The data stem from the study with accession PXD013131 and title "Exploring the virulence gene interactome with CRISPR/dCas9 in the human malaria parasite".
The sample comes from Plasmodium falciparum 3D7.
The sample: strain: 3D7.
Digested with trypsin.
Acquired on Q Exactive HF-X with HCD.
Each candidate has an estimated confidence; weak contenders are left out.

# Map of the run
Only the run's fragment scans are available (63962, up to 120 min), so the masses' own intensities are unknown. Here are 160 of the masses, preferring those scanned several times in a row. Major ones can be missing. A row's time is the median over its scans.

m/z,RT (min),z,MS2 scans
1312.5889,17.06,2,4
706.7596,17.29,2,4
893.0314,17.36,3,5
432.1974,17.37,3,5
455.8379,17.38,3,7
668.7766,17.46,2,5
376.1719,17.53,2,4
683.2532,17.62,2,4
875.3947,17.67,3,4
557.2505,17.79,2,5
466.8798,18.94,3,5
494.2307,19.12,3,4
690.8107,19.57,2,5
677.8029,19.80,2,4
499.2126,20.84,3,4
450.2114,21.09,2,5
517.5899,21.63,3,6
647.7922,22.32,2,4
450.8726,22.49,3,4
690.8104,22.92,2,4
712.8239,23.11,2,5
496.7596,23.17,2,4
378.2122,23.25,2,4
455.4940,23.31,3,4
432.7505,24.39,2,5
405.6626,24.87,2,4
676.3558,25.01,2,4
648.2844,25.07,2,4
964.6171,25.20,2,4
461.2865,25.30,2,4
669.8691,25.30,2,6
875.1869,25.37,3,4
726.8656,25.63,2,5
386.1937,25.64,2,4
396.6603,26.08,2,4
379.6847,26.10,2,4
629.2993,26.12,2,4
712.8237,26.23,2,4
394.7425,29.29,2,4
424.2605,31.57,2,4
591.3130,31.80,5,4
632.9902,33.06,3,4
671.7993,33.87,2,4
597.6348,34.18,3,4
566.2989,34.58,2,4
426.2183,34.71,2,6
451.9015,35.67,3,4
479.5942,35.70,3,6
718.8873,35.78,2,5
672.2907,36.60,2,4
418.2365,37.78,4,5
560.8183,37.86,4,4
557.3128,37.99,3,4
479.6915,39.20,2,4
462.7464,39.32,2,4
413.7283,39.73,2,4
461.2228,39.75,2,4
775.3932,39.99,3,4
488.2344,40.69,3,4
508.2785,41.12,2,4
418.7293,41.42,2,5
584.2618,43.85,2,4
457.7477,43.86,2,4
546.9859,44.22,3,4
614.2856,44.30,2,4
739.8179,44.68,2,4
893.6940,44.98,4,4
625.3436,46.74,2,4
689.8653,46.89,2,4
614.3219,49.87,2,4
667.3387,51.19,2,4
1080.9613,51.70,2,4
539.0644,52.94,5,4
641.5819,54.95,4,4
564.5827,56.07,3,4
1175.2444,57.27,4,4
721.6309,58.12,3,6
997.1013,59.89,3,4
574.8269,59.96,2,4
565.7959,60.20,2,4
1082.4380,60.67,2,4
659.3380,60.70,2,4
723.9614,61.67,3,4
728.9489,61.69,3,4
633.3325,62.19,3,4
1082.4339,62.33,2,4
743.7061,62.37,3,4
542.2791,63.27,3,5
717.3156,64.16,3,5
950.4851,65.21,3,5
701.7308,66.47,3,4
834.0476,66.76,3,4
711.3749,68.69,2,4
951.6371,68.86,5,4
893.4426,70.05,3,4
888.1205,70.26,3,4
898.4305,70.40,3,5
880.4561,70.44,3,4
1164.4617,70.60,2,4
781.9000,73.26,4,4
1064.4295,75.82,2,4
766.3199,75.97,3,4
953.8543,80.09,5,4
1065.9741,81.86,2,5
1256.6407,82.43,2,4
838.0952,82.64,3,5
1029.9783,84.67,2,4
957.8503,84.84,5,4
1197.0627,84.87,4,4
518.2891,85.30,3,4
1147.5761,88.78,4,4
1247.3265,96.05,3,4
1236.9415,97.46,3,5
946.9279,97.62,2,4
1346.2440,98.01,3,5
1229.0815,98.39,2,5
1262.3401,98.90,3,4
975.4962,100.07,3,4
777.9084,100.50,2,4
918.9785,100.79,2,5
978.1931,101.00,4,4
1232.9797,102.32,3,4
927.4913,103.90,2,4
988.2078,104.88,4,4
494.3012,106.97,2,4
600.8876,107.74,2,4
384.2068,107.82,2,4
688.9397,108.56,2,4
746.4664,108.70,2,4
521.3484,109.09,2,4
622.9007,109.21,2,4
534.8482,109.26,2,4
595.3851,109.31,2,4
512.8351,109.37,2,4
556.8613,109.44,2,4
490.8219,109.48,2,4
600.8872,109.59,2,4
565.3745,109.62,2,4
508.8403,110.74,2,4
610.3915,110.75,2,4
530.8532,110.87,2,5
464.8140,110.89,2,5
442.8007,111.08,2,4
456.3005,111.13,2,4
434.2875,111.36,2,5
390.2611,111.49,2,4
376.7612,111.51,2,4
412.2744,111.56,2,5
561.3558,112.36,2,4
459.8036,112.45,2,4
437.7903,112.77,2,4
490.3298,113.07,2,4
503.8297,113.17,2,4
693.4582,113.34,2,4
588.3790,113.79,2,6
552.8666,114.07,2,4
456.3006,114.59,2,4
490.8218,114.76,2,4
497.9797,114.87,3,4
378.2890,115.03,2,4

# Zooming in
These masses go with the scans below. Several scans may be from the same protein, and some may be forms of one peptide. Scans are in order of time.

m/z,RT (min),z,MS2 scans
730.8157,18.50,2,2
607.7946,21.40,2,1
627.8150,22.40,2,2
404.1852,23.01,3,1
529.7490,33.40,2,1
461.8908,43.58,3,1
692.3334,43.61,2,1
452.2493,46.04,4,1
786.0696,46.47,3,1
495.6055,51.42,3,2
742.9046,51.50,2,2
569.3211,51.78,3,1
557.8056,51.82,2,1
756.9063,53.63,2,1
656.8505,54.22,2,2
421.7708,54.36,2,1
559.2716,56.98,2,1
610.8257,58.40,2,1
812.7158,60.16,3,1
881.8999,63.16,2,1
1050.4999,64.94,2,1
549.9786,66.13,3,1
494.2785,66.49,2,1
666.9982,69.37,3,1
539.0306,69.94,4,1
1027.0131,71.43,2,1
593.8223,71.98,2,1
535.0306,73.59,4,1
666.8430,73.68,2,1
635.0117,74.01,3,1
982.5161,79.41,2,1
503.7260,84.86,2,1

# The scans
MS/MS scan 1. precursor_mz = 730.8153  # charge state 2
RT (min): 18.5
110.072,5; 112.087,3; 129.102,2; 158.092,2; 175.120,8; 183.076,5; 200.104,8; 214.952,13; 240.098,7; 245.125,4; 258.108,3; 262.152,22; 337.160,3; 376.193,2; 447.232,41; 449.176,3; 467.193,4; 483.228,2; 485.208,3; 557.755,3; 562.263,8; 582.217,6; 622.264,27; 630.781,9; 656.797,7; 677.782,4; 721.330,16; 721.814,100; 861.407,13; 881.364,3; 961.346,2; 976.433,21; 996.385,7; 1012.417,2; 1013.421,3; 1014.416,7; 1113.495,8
Labelled peaks: none
Proposed peptides: not identified

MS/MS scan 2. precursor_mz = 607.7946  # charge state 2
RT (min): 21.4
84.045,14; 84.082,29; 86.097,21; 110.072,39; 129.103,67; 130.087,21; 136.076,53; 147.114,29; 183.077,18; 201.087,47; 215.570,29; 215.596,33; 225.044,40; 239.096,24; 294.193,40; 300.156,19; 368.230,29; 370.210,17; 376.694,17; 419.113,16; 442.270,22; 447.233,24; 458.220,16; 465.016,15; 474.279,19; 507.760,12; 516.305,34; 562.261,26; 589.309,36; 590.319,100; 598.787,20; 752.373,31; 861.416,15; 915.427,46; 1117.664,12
Labelled peaks: y4 (474.279) | y5 +D (589.309) | y6 +Y (752.373) | y6²⁺ (376.694) | y7 +Y (915.427) | y7²⁺ (458.220) | y8²⁺ +V (507.760) | b2 +EA (201.087) | b3 +V (300.156) | b2-H2O (183.077) | p-H2O²⁺ (598.787) | imm E-H2O (84.045) | imm K-NH3 (84.082) | imm Y (136.076)
Proposed peptides:
1. EAVYYDKGNR (very high, 99%)
From: type I protein arginine methyltransferase (PF3D7_1426200, Q8ILK1)

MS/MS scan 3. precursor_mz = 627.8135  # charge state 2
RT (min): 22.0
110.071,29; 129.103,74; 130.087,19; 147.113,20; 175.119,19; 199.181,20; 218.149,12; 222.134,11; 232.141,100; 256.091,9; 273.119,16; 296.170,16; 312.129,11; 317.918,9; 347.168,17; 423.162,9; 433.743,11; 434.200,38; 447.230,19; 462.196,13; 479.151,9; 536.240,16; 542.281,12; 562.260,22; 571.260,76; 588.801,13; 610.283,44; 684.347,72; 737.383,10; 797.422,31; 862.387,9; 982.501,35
Labelled peaks: y1 +R (175.119) | y2 +G (232.141) | y3 +D (347.168) | y4 +S (434.200) | y5 +H (571.260) | y6 +I (684.347) | y7 +I (797.422) | y9 +GQ (982.501) | y10²⁺ +T (542.281) | b3 +NGT (273.119) | b3-NH3 (256.091) | b4-H2O (312.129) | imm H (110.071)
Proposed peptides:
1. NGTGQIIHSDGR (very high, 99%)
From: MORN repeat protein, putative (PF3D7_1461400, Q8IKL8)

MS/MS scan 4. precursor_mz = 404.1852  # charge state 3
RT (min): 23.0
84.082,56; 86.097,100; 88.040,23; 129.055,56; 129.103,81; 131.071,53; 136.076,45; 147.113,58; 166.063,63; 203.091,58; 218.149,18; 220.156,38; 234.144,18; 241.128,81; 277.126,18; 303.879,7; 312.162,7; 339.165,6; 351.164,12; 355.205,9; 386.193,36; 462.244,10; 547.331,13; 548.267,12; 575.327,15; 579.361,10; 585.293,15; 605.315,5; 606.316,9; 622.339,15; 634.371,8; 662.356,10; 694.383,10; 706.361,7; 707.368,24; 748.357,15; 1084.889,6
Labelled peaks: y1 +K (147.113) | y2 +A (218.149) | y3 +H (355.205) | y5 +TE (585.293) | y6 +Y (748.357) | y9²⁺ +SIM[Oxidation] (548.267) | y1-H2O (129.103) | a1 (88.040) | imm K-NH3 (84.082) | imm L/I (86.097) | imm Y (136.076)
Proposed peptides:
1. DSIM[Oxidation]YTEHAK (very high, 99%)
From: Histone H4 (PF3D7_1105000, Q8IIV2)

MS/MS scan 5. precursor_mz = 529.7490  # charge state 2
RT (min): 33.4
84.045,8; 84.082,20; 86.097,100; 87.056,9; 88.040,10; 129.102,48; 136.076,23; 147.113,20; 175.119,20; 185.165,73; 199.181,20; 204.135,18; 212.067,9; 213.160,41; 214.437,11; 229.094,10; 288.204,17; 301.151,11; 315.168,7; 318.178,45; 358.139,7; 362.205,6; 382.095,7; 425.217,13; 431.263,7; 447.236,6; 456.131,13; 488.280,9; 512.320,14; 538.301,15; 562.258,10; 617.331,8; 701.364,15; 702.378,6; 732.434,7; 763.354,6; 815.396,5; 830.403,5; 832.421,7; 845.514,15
Labelled peaks: y1 +R (175.119) | y3 +SY (425.217) | y4 +I (538.301) | y5 +Y (701.364) | y6 +E (830.403) | b2 +NN (229.094) | b3 +E (358.139) | b2-NH3 (212.067) | a1 (87.056) | imm E-H2O (84.045) | imm L/I (86.097) | imm Y (136.076)
Proposed peptides:
1. NNEYISYR (very high, 99%)
From: Phosphoinositide-binding protein, putative (PF3D7_0704400, Q8IC26)

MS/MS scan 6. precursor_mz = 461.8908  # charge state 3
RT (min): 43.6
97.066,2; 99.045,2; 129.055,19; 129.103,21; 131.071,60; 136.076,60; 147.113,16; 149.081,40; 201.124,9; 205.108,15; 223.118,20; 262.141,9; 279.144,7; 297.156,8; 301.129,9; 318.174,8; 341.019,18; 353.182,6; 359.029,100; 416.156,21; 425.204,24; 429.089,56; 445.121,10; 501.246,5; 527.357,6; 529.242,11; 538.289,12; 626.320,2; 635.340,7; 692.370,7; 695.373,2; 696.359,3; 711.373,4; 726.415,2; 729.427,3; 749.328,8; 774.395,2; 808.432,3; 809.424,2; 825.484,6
Labelled peaks: y1 +K (147.113) | y2 +D (262.141) | y3 +Y (425.204) | y4 +I (538.289) | y5 +P (635.340) | y5²⁺ (318.174) | y6 +G (692.370) | b2 +YH (301.129) | b3 +D (416.156) | b4 +L (529.242) | b6 +YG (749.328) | y1-H2O (129.103) | a4 (501.246) | imm Y (136.076)
Proposed peptides:
1. YHDLYGPIYDK (very high, 99%)
From: Nucleosome assembly protein (PF3D7_1203700, Q8I608)

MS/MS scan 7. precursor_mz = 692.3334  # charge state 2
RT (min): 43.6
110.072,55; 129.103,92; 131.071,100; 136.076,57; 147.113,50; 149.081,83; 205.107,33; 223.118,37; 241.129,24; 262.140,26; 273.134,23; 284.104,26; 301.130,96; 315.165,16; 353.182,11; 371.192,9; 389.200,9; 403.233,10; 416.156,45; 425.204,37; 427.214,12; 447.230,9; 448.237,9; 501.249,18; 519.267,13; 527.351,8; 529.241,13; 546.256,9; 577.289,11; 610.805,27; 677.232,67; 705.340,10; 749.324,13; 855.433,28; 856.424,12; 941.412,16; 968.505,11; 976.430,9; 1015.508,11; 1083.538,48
The same neutral mass as scan 6, in a different charge state and at about the same time. Shared peaks include that scan's b2, b3, b4, b6, y1, y2 and y3.
Labelled peaks: y1 +K (147.113) | y2 +D (262.140) | y3 +Y (425.204) | y7 (855.433) | y8 +L (968.505) | y9 +D (1083.538) | y10²⁺ +H (610.805) | b2 +YH (301.130) | b3 +D (416.156) | b4 +L (529.241) | b6 +YG (749.324) | y1-H2O (129.103) | a2 (273.134) | a4 (501.249) | imm H (110.072) | imm Y (136.076)
Proposed peptides:
1. YHDLYGPIYDK (very high, 99%)
From: Nucleosome assembly protein (PF3D7_1203700, Q8I608)

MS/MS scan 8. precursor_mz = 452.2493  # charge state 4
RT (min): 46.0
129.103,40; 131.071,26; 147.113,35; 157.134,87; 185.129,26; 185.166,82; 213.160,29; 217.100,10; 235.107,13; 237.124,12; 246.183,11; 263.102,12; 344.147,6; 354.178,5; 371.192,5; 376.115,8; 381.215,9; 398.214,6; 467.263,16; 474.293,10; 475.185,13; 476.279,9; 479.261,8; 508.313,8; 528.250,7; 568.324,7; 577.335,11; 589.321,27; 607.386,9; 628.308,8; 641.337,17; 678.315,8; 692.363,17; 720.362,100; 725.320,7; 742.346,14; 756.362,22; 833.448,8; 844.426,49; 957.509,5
Labelled peaks: y1 +K (147.113) | y4 +TFL (508.313) | y5 +V (607.386) | y8²⁺ +TDK (476.279) | b5 (628.308) | b6 +N (742.346) | y1-H2O (129.103) | b6-NH3 (725.320)
Proposed peptides:
1. IRDENNLTDKVTFLK (high, 90%)
From: type I protein arginine methyltransferase (PF3D7_1426200, Q8ILK1)

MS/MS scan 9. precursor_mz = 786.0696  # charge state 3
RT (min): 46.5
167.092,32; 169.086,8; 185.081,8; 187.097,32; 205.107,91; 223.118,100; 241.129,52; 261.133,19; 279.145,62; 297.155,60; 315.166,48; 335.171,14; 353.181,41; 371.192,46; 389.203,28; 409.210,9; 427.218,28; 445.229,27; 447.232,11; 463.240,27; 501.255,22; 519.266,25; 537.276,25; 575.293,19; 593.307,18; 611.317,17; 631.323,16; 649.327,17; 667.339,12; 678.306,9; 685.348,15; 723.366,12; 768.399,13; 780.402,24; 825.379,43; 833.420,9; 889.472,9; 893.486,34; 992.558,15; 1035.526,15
Labelled peaks: y6 (780.402) | y7 +I (893.486) | y8 +V (992.558) | b5 (678.306) | b6 +F (825.379) | b8 +PI (1035.526) | b9²⁺ +N (575.293) | y5-NH3 (649.327) | b12-H2O²⁺ (723.366)
Proposed peptides:
1. KYQEEFPINNTVINNYNKK (high, 90%)
From: Lysine-rich membrane-associated PHISTb protein (PF3D7_0532400, Q8I3F0)

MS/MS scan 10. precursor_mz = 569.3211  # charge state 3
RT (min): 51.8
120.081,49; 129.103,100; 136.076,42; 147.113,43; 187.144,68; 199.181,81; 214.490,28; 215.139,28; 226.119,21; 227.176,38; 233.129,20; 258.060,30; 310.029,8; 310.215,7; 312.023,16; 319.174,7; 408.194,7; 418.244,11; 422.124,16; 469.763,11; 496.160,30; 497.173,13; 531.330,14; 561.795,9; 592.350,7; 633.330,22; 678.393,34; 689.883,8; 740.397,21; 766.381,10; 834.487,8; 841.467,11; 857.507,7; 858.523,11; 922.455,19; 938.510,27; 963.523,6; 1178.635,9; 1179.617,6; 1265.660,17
Labelled peaks: y1 +K (147.113) | y5 (592.350) | y7 +NK (834.487) | y8 +E (963.523) | y11 +GSA (1178.635) | y12 +S (1265.660) | y12²⁺ (633.330) | y13²⁺ +L (689.883) | y14²⁺ +T (740.397) | b2 +IL (227.176) | y1-H2O (129.103) | b3-H2O (310.215) | a2 (199.181) | imm F (120.081)
Proposed peptides:
1. ILTLSGSAENKFNALK (very high, 99%)
From: RNA-binding protein, putative (PF3D7_0605100, C6KSP9)
Probably mixed in: SNPYFIVGSR, charge 2, m/z 570.30; its peaks: y3 (319.174) | y4 (418.244) | y5 (531.330) | y6 (678.393) | y8 (938.510)

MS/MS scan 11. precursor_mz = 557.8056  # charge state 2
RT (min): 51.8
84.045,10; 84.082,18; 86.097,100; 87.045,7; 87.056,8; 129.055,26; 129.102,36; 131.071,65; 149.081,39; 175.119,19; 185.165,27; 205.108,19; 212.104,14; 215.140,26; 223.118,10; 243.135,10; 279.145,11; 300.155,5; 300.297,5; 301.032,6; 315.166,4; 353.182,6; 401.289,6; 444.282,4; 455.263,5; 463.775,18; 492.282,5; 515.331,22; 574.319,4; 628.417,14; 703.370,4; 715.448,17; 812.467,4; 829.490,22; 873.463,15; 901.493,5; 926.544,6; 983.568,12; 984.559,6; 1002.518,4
Labelled peaks: y1 +R (175.119) | y3 +LI (401.289) | y4 +N (515.331) | y5 +I (628.417) | y6 +S (715.448) | y7 +N (829.490) | y8 +P (926.544) | y8²⁺ (463.775) | y9 +G (983.568) | y9²⁺ (492.282) | y7-NH3 (812.467) | y8-NH3²⁺ (455.263) | int NSI (315.166) | imm L/I (86.097) | imm N (87.056)
Proposed peptides:
1. MGPNSINLIR (very high, 99%)
From: GYF domain-containing protein (PF3D7_0604500, C6KSP3)

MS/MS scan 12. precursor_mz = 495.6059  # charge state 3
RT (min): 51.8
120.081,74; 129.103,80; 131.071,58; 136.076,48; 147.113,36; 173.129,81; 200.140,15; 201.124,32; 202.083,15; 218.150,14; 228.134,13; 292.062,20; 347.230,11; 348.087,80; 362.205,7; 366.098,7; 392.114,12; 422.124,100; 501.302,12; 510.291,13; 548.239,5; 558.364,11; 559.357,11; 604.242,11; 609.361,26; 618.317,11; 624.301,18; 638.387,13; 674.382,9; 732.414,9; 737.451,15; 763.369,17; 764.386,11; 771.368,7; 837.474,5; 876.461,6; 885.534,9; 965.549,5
Labelled peaks: y1 +K (147.113) | y3 +SL (347.230) | y4 +Y (510.291) | y5 +V (609.361) | y7 +DI (837.474) | b5 (501.302) | b7 +M[Oxidation]D (763.369) | b8 +I (876.461) | y1-H2O (129.103) | imm Y (136.076)
Proposed peptides:
1. KTVTAM[Oxidation]DIVYSLK (very high, 99%)
From: Histone H4 (PF3D7_1105000, Q8IIV2)

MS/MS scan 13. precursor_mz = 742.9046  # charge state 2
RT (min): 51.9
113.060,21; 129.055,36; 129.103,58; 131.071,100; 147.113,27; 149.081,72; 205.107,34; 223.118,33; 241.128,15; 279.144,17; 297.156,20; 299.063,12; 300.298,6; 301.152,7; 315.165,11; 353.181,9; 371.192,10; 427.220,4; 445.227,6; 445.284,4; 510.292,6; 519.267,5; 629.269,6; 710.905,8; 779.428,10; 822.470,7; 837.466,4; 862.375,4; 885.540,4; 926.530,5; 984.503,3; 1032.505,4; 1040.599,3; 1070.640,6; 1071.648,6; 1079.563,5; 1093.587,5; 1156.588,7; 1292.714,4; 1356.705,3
The same neutral mass as scan 12, in a different charge state and at about the same time. Recurring here: that scan's y1, y4 and y7.
Labelled peaks: y1 +K (147.113) | y4 +YSL (510.292) | y7 +DIV (837.466) | y8 +M[Oxidation] (984.503) | y10 +TA (1156.588) | y12 +TV (1356.705) | y1-H2O (129.103) | y9-H2O²⁺ (519.267) | y12-CH4SO (1292.714) | p-CH4SO²⁺ (710.905)
Proposed peptides:
1. KTVTAM[Oxidation]DIVYSLK (high, 90%)
From: Histone H4 (PF3D7_1105000, Q8IIV2)

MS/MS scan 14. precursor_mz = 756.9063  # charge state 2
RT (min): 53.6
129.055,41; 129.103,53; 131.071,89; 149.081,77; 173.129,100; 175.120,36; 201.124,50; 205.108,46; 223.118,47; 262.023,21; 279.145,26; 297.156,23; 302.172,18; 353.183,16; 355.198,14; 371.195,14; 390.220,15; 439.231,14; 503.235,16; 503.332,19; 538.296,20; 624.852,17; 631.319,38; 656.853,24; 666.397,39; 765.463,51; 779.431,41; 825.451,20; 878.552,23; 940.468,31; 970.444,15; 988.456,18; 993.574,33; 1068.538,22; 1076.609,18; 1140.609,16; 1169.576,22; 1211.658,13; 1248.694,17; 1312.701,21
Labelled peaks: y1 +R (175.120) | y4 +SLK (503.332) | y5 +Y (666.397) | y6 +V (765.463) | y7 +I (878.552) | y8 +D (993.574) | y9 +M[Oxidation] (1140.609) | y10 +A (1211.658) | y11 +T (1312.701) | y11²⁺ (656.853) | b2 +TV (201.124) | b3 +T (302.172) | y9-CH4SO (1076.609) | y11-CH4SO (1248.694) | y11-CH4SO²⁺ (624.852) | b4-H2O (355.198) | a2 (173.129)
Proposed peptides:
1. TVTAM[Oxidation]DIVYSLKR (very high, 99%)
From: Histone H4 (PF3D7_1105000, Q8IIV2)

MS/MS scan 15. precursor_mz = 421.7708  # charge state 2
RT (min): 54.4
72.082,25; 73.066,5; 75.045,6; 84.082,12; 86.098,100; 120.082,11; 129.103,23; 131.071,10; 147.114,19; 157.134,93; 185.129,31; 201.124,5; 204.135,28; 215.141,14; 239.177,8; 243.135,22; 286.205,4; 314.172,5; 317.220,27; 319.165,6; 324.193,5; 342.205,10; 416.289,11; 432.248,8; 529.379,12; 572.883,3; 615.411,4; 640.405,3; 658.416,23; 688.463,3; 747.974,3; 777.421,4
Labelled peaks: y1 +K (147.114) | y2 +G (204.135) | y3 +L (317.220) | y4 +V (416.289) | y5 +L (529.379) | y6 +E (658.416) | b2 +AL (185.129) | b3 +E (314.172) | y1-H2O (129.103) | y6-H2O (640.405) | a2 (157.134) | int LE-CO (215.141) | int LE (243.135) | int ELV-H2O (324.193) | int ELV (342.205) | imm V (72.082) | imm K-NH3 (84.082) | imm L/I (86.098)
Proposed peptides:
1. ALELVLGK (very high, 99%)
From: RNA-binding protein, putative (PF3D7_0605100, C6KSP9)

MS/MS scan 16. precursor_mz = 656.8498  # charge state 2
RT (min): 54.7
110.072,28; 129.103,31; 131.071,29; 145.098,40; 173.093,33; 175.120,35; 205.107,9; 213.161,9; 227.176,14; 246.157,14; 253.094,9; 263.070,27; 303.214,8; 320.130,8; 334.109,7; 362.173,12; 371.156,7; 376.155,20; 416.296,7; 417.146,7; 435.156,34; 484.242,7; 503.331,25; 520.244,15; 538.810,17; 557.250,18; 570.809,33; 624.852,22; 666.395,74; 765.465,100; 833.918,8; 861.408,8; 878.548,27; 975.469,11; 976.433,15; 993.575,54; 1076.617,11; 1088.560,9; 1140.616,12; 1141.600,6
Compared with scan 14, the neutral mass is about 200.11 Da lighter. Shared peaks include that scan's y1, y4, y5, y6, y7, y8 and y9.
Labelled peaks: y1 +R (175.120) | y2 +K (303.214) | y3 +L (416.296) | y4 +S (503.331) | y5 +Y (666.395) | y6 +V (765.465) | y7 +I (878.548) | y8 +D (993.575) | y9 +M[Oxidation] (1140.616) | y9²⁺ (570.809) | b2 +TA (173.093) | b3 +M[Oxidation] (320.130) | b4 +D (435.156) | y9-CH4SO (1076.617) | y9-CH4SO²⁺ (538.810) | b4-CH4SO (371.156) | b4-H2O (417.146) | b5-CH4SO (484.242) | a2 (145.098) | p-CH4SO²⁺ (624.852) | int IV (213.161) | int M[Oxidation]D (263.070) | int AM[Oxidation]D (334.109) | int M[Oxidation]DI (376.155)
Proposed peptides:
1. TAM[Oxidation]DIVYSLKR (very high, 99%)
From: Histone H4 (PF3D7_1105000, Q8IIV2)

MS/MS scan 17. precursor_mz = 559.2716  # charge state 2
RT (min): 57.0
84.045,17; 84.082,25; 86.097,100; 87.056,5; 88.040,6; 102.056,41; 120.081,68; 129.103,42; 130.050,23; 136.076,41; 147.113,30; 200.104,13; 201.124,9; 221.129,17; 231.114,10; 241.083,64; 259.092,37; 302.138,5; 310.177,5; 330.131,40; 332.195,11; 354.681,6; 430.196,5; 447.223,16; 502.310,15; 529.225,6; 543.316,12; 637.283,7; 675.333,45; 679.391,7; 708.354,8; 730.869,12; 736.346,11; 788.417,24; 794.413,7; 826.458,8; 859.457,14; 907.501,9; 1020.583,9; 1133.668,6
Labelled peaks: y1 +K (147.113) | y3 +NA (332.195) | y4 +D (447.223) | y6 +DI (675.333) | y7 +L (788.417) | y8 +A (859.457) | b1 +[Acetyl]-S (130.050) | b2 +E (259.092) | b3 +A (330.131) | y1-H2O (129.103) | y2-NH3 (201.124) | y4-NH3 (430.196) | b2-H2O (241.083) | a1 (102.056) | a3 (302.138) | imm E-H2O (84.045) | imm K-NH3 (84.082) | imm L/I (86.097) | imm N (87.056) | imm D (88.040)
Proposed peptides:
1. [Acetyl]-SEALDIDNAK (very high, 99%)
From: FACT complex subunit (PF3D7_0517400, Q8I3T4)

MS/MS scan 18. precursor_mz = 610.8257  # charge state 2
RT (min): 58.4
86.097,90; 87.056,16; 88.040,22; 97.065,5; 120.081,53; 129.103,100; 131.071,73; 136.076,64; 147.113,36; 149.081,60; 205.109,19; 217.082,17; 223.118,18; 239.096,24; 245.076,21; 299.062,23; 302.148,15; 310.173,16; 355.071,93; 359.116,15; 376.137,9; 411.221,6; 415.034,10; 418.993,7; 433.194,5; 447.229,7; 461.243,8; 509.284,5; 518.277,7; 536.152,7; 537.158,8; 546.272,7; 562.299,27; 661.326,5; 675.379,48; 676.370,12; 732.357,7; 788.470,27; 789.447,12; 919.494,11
Labelled peaks: y4 (461.243) | y5 +T (562.299) | y6 +L (675.379) | y7 +I (788.470) | y8 +M (919.494) | b3 +FGP (302.148) | b4 +M (433.194) | b5 +I (546.272) | a5 (518.277) | imm L/I (86.097) | imm F (120.081)
Proposed peptides:
1. FGPMILTAQSR (very high, 99%)
From: Uncharacterized protein (PF3D7_0307700, O97255)

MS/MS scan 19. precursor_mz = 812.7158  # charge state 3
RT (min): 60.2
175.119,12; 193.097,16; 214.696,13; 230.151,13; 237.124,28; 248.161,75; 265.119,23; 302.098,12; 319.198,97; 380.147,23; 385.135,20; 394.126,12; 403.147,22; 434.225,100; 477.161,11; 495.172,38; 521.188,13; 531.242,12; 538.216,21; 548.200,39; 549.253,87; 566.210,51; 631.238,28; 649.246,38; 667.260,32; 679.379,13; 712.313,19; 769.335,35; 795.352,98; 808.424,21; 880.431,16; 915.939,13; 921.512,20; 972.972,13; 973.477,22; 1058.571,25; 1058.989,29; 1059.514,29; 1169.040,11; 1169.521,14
Labelled peaks: y1 +R (175.119) | y5 (679.379) | y6 +E (808.424) | y7 +I (921.512) | y8 +H (1058.571) | y14²⁺ (880.431) | y16²⁺ +NA (972.972) | y18²⁺ +GD (1058.989) | y20²⁺ +GY (1169.040) | y16²⁺ 13C (973.477)
Proposed peptides:
1. VGYGDNADEDVDKHIEYLVER (high, 90%)
From: Lysine-rich membrane-associated PHISTb protein (PF3D7_0532400, Q8I3F0)

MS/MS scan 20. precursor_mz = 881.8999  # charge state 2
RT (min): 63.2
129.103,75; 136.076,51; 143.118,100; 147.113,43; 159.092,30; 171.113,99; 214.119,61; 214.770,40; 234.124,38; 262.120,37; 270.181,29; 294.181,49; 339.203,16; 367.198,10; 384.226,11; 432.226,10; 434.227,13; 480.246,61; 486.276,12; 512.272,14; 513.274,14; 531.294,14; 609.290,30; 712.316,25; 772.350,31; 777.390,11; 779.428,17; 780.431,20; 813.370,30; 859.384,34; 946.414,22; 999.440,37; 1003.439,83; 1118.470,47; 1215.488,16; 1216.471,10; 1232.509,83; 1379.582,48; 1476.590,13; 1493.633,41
Labelled peaks: y1 +K (147.113) | y2 +F (294.181) | y4 +GE (480.246) | y5 +E (609.290) | y6 +Y (772.350) | y7 +S (859.384) | y8 +S (946.414) | y9 +G (1003.439) | y10 +D (1118.470) | y11 +N (1232.509) | y12 +F (1379.582) | y13 +N (1493.633) | b2 +GI (171.113) | b3 +V (270.181) | b4 +N (384.226) | b5 +F (531.294) | y1-H2O (129.103) | y11-NH3 (1215.488) | y13-NH3 (1476.590) | b4-NH3 (367.198) | a2 (143.118) | int VN (214.119) | int NF-CO (234.124) | int NF (262.120) | imm Y (136.076)
Proposed peptides:
1. GIVNFNDGSSYEGEFK (very high, 99%)
From: MORN repeat protein, putative (PF3D7_1461400, Q8IKL8)

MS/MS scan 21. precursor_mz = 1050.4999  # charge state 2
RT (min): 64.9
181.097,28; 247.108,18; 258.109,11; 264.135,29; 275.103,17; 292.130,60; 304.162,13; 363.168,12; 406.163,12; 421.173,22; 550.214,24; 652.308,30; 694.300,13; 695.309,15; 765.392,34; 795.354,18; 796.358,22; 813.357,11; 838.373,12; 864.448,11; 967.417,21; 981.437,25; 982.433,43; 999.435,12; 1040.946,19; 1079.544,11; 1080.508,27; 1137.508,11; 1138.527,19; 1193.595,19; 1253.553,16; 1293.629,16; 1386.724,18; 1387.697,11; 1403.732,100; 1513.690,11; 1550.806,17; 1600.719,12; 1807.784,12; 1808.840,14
Labelled peaks: y5 (652.308) | y6 +I (765.392) | y9 +NTV (1079.544) | y10 +N (1193.595) | y12 +PI (1403.732) | y13 +F (1550.806) | b2 +YQ (292.130) | b3 +E (421.173) | b4 +E (550.214) | b2-NH3 (275.103) | a2 (264.135) | int QE (258.109) | int EEF (406.163)
Proposed peptides:
1. YQEEFPINNTVINNYNK (high, 90%)
From: Lysine-rich membrane-associated PHISTb protein (PF3D7_0532400, Q8I3F0)

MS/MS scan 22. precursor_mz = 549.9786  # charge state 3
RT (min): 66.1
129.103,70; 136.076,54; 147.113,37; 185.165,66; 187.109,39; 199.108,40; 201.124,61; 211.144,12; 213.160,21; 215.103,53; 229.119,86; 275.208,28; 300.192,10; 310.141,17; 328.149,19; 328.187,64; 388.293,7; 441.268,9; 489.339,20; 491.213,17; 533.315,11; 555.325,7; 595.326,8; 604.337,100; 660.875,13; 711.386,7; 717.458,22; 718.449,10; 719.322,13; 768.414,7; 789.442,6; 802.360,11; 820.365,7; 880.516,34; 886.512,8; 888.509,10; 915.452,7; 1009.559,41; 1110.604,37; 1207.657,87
Labelled peaks: y1 +K (147.113) | y2 +K (275.208) | y3 +I (388.293) | y4 +T (489.339) | y6 +ID (717.458) | y7 +Y (880.516) | y8 +E (1009.559) | y9 +T (1110.604) | y10 +P (1207.657) | y10²⁺ (604.337) | y11²⁺ +I (660.875) | b2 +ID (229.119) | b3 +V (328.187) | b4 +I (441.268) | b7 +PTE (768.414) | y1-H2O (129.103) | y10-H2O²⁺ (595.326) | a2 (201.124) | a3 (300.192) | int VI-CO (185.165) | int DV-CO (187.109) | int PT (199.108) | int IP (211.144) | int VI (213.160) | int DV (215.103) | int PTE-H2O (310.141) | int PTE (328.149) | int PTEY (491.213) | int PTEYID (719.322) | imm Y (136.076)
Proposed peptides:
1. IDVIPTEYIDTIKK (very high, 99%)
From: FACT complex subunit (PF3D7_0517400, Q8I3T4)

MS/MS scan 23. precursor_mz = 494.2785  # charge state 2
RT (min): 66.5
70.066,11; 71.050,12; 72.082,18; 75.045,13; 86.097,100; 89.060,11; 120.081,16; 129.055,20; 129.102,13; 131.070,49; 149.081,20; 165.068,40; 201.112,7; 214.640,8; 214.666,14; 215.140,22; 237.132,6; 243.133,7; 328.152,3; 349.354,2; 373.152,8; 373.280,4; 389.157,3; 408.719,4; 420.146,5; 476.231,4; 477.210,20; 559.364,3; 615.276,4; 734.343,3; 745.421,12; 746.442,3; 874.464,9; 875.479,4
Labelled peaks: y3 +LLK (373.280) | y4 +W (559.364) | y6 +AD (745.421) | y7 +E (874.464) | b2 +IE (243.133) | b5 +ADW (615.276) | y1-H2O (129.102) | a2 (215.140) | int ADW (373.152) | imm L/I (86.097)
Proposed peptides:
1. IEADWLLK (moderate, 65%)
2. anything else (very low, 35%)
From: ATP-dependent RNA helicase DHX36, putative (PF3D7_0821300, Q8IB47), if the peptide is right

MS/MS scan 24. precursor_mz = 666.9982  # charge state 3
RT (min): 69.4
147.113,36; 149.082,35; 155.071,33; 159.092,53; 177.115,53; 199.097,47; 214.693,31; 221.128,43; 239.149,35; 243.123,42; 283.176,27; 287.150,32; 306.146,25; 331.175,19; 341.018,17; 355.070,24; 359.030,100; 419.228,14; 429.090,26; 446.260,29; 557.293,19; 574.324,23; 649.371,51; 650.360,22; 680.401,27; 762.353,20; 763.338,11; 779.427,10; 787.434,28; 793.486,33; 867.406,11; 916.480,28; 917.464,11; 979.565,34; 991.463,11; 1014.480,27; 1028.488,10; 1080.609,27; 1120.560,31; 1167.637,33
Labelled peaks: y1 +K (147.113) | y4 +GLE (446.260) | y5 +Q (574.324) | y7 +NV (787.434) | y8 +E (916.480) | y10 +GF (1120.560) | y5-NH3 (557.293) | b7-H2O (762.353) | b7-NH3 (763.338)
Proposed peptides:
1. NTSYNLSVGFENVQGLEK (high, 90%)
From: FACT complex subunit (PF3D7_0517400, Q8I3T4)

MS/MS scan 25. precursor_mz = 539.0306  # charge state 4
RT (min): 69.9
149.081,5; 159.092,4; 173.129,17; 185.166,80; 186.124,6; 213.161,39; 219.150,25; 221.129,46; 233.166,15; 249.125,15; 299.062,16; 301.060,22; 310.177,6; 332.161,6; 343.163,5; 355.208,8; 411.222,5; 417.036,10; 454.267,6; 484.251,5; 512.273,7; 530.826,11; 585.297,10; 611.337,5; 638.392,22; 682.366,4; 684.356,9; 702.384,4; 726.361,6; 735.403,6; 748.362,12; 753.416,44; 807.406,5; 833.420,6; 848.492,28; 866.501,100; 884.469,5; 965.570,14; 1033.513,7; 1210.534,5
Relative to scan 4, this peptide measures about 942.56 Da heavier. Shared peaks include that scan's y3, y5 and y6.
Labelled peaks: y3 +HAK (355.208) | y4 +E (484.251) | y5 +T (585.297) | y6 +Y (748.362) | y10 (1210.534) | y12²⁺ +IK (726.361) | b6 (702.384) | a2 (219.150)
Proposed peptides:
1. VFLENVIKDSIM[Oxidation]YTEHAK (high, 90%)
From: Histone H4 (PF3D7_1105000, Q8IIV2)

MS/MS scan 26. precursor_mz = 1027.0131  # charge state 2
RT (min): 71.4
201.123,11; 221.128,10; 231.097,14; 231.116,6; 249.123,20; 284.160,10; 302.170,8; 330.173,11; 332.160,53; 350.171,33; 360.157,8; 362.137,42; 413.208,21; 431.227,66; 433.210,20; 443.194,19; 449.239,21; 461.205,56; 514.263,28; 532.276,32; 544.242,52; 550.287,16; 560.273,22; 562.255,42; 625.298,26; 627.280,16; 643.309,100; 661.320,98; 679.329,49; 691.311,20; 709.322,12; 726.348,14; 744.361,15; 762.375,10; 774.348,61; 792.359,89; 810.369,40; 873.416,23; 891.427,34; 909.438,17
Labelled peaks: none
Proposed peptides:
1. GELNTFPTLQQNQMYIR (low, 60%)
2. anything else (low, 40%)
From: FACT complex subunit (PF3D7_0517400, Q8I3T4), if the peptide is right

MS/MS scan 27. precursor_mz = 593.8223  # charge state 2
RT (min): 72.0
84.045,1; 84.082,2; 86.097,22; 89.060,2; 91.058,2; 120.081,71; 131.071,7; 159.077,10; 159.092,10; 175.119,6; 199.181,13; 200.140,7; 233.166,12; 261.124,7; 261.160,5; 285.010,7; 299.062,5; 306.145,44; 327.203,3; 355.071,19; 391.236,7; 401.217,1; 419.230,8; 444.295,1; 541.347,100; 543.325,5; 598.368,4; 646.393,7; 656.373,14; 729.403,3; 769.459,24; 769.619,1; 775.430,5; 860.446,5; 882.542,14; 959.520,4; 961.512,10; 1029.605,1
Labelled peaks: y1 +R (175.119) | y5 (543.325) | y6 +W (729.403) | y7 +M (860.446) | y8 +V (959.520) | b3 +NLV (327.203) | a2 (200.140) | imm L/I (86.097) | imm W (159.092)
Proposed peptides:
1. NLVMWPIASR (high, 90%)
From: Uncharacterized protein (PF3D7_1312700, Q8IEJ5)

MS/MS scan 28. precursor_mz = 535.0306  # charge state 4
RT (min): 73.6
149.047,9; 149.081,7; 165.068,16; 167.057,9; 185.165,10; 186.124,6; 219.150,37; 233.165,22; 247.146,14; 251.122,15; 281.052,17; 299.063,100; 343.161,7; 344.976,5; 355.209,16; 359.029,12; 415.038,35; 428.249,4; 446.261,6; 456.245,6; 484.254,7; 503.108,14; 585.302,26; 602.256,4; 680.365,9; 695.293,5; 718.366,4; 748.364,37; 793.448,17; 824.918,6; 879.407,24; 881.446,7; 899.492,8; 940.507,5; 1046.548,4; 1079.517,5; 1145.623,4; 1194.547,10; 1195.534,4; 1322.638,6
Compared with scan 25, this peptide measures about 16.00 Da lighter. The peaks in common include that scan's y3, y4, y5 and y6. Shifted by that mass, divided by the ion's charge: scan 25's y10 to 1194.547, y12²⁺ to 718.366.
Labelled peaks: y3 +HAK (355.209) | y4 +E (484.254) | y5 +T (585.302) | y6 +Y (748.364) | y7 +M (879.407) | y9 +SI (1079.517) | y10 +D (1194.547) | y11 +K (1322.638) | y12²⁺ +I (718.366) | y14²⁺ +NV (824.918) | b2 +VF (247.146) | b10 (1145.623) | a2 (219.150) | int ENV (343.161) | int LENV (456.245)
Proposed peptides:
1. VFLENVIKDSIMYTEHAK (very high, 99%)
From: Histone H4 (PF3D7_1105000, Q8IIV2)

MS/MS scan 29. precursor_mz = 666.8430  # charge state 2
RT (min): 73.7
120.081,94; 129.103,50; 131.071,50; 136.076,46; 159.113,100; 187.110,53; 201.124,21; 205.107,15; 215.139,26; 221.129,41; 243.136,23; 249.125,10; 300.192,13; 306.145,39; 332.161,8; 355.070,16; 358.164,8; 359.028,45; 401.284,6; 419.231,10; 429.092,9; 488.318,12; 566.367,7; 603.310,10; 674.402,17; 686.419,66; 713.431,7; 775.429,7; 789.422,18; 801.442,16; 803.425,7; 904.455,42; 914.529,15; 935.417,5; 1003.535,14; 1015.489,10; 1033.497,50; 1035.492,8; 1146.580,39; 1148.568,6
Labelled peaks: y3 +LIR (401.284) | y4 +S (488.318) | y5 +W (674.402) | y6 +D (789.422) | y7 +D (904.455) | y8 +E (1033.497) | y9 +I (1146.580) | b2 +SV (187.110) | b3 +I (300.192) | y8-H2O (1015.489) | a2 (159.113) | int IED (358.164)
Proposed peptides:
1. SVIEDDWSLIR (very high, 99%)
From: GYF domain-containing protein (PF3D7_0604500, C6KSP3)

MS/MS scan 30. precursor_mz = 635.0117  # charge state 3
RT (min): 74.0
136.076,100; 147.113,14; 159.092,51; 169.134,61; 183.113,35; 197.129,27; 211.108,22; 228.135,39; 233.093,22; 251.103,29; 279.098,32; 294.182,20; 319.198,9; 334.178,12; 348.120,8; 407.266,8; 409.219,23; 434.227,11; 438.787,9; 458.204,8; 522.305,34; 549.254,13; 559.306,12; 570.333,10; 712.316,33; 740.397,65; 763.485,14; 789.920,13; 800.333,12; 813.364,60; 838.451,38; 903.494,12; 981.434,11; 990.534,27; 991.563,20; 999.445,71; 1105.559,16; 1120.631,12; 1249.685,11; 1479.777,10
Labelled peaks: y3 +FSR (409.219) | y4 +I (522.305) | y6 +KI (763.485) | y7²⁺ +L (438.787) | y9 +ED (1120.631) | y10 +E (1249.685) | y12 +TE (1479.777) | y12²⁺ (740.397) | y13²⁺ +V (789.920) | y14²⁺ +P (838.451) | y14³⁺ (559.306) | b2 +LN (228.135) | b2-NH3 (211.108)
Proposed peptides:
1. LNPVTEEEDLKIIFSR (very high, 99%)
From: peptidylprolyl isomerase (PF3D7_0812500, Q8IAW1)
Probably mixed in: YDSYGLYIFK, charge 2, m/z 634.81; its peaks: y1 (147.113) | b2 (279.098) | y2 (294.182) | y3 (407.266) | y4 (570.333) | y7 (903.494) | y8 (990.534) | y9 (1105.559)

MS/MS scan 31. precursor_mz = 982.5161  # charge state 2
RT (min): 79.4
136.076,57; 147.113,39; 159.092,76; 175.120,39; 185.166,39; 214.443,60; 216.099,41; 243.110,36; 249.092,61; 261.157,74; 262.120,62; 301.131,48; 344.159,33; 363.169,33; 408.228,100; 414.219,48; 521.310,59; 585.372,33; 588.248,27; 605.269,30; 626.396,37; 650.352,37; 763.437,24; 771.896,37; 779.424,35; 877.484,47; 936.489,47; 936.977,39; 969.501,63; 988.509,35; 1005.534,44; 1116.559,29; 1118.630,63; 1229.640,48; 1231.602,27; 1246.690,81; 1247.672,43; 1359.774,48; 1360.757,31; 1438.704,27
Labelled peaks: y1 +K (147.113) | y2 +N (261.157) | y3 +F (408.228) | y4 +I (521.310) | y5 +E (650.352) | y6 +L (763.437) | y7 +N (877.484) | y8 +Q (1005.534) | y9 +L (1118.630) | y10 +Q (1246.690) | y11 +I (1359.774) | b2 +FN (262.120) | b3 +T (363.169) | b5 +NQ (605.269) | y8-NH3 (988.509) | y10-NH3 (1229.640) | b5-NH3 (588.248) | int NT (216.099) | int NQ (243.110) | int TNQ (344.159)
Proposed peptides:
1. FNTNQIQLQNLEIFNK (very high, 99%)
From: WD repeat-containing protein (PF3D7_0725300, Q8IBJ8)

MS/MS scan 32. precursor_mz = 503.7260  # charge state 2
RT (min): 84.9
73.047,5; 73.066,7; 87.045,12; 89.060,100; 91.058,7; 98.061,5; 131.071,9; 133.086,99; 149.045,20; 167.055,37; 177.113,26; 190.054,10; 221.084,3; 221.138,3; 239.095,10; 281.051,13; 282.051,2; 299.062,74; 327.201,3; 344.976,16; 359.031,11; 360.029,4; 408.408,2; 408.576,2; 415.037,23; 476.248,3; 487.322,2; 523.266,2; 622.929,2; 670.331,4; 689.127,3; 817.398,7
Labelled peaks: y4 (523.266) | y5 +F (670.331) | y6 +F (817.398) | b1 +[Acetyl]-M[Oxidation] (190.054)
Proposed peptides:
1. [Acetyl]-M[Oxidation]FFNFSR (high, 90%)
From: peptidylprolyl isomerase (PF3D7_0812500, Q8IAW1)

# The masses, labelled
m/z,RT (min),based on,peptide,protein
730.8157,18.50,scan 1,unknown,-
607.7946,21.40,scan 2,EAVYYDKGNR,type I protein arginine methyltransferase (Q8ILK1)
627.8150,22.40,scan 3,NGTGQIIHSDGR,"MORN repeat protein, putative (Q8IKL8)"
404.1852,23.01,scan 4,DSIM[Oxidation]YTEHAK,Histone H4 (Q8IIV2)
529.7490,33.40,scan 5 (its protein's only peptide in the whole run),NNEYISYR,"Phosphoinositide-binding protein, putative (Q8IC26) (rests on one peptide)"
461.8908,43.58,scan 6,YHDLYGPIYDK,Nucleosome assembly protein (Q8I608)
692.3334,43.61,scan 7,YHDLYGPIYDK,Nucleosome assembly protein (Q8I608)
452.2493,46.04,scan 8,IRDENNLTDKVTFLK,type I protein arginine methyltransferase (Q8ILK1)
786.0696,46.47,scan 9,KYQEEFPINNTVINNYNKK,Lysine-rich membrane-associated PHISTb protein (Q8I3F0)
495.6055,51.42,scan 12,KTVTAM[Oxidation]DIVYSLK,Histone H4 (Q8IIV2)
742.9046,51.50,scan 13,KTVTAM[Oxidation]DIVYSLK,Histone H4 (Q8IIV2)
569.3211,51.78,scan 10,ILTLSGSAENKFNALK,"RNA-binding protein, putative (C6KSP9)"
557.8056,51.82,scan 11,MGPNSINLIR,GYF domain-containing protein (C6KSP3)
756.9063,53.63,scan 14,TVTAM[Oxidation]DIVYSLKR,Histone H4 (Q8IIV2)
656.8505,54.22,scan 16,TAM[Oxidation]DIVYSLKR,Histone H4 (Q8IIV2)
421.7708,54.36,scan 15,ALELVLGK,"RNA-binding protein, putative (C6KSP9)"
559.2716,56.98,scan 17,[Acetyl]-SEALDIDNAK,FACT complex subunit (Q8I3T4)
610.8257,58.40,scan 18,FGPMILTAQSR,Uncharacterized protein (O97255)
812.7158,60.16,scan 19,VGYGDNADEDVDKHIEYLVER,Lysine-rich membrane-associated PHISTb protein (Q8I3F0)
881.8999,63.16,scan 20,GIVNFNDGSSYEGEFK,"MORN repeat protein, putative (Q8IKL8)"
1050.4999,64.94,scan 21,YQEEFPINNTVINNYNK,Lysine-rich membrane-associated PHISTb protein (Q8I3F0)
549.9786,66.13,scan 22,IDVIPTEYIDTIKK,FACT complex subunit (Q8I3T4)
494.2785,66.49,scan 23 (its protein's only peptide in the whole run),IEADWLLK (uncertain),"ATP-dependent RNA helicase DHX36, putative (Q8IB47), if the peptide is right (rests on one peptide)"
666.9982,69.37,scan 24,NTSYNLSVGFENVQGLEK,FACT complex subunit (Q8I3T4)
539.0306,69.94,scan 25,VFLENVIKDSIM[Oxidation]YTEHAK,Histone H4 (Q8IIV2)
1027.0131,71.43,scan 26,GELNTFPTLQQNQMYIR (uncertain),"FACT complex subunit (Q8I3T4), if the peptide is right"
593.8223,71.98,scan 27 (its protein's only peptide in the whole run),NLVMWPIASR,Uncharacterized protein (Q8IEJ5) (rests on one peptide)
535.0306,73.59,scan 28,VFLENVIKDSIMYTEHAK,Histone H4 (Q8IIV2)
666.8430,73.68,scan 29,SVIEDDWSLIR,GYF domain-containing protein (C6KSP3)
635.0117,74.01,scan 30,LNPVTEEEDLKIIFSR,peptidylprolyl isomerase (Q8IAW1)
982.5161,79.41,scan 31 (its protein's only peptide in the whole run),FNTNQIQLQNLEIFNK,WD repeat-containing protein (Q8IBJ8) (rests on one peptide)
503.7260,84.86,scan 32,[Acetyl]-M[Oxidation]FFNFSR,peptidylprolyl isomerase (Q8IAW1)

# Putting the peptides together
- Scans 2 and 8: 2 peptides of type I protein arginine methyltransferase (PF3D7_1426200, Q8ILK1). These scans cover residues 17-26 and 159-173 of its 401 residues.
- Scans 3 and 20: 2 peptides of MORN repeat protein, putative (PF3D7_1461400, Q8IKL8). These scans cover residues 63-78 and 224-235 of its 322 residues.
- Scans 4, 12, 13, 14, 16, 25 and 28: 5 peptides of Histone H4 (PF3D7_1105000, Q8IIV2). These scans cover residues 61-78 and 80-93 of its 103 residues.
- Scans 9, 19 and 21: 3 peptides of Lysine-rich membrane-associated PHISTb protein (PF3D7_0532400, Q8I3F0). These scans cover residues 207-225 and 351-371 of its 528 residues.
- Scans 10 and 15: 2 peptides of RNA-binding protein, putative (PF3D7_0605100, C6KSP9). These scans cover residues 123-130 and 432-447 of its 755 residues.
- Scans 11 and 29: 2 peptides of GYF domain-containing protein (PF3D7_0604500, C6KSP3). These scans cover residues 695-704 and 847-857 of its 2874 residues.
- Scans 17, 22 and 24: 3 peptides of FACT complex subunit (PF3D7_0517400, Q8I3T4). These scans cover residues 2-11, 384-401 and 987-1000 of its 1141 residues. Scan 26 may belong here too.
- Scans 30 and 32: 2 peptides of peptidylprolyl isomerase (PF3D7_0812500, Q8IAW1). These scans cover residues 1-7 and 184-199 of its 958 residues.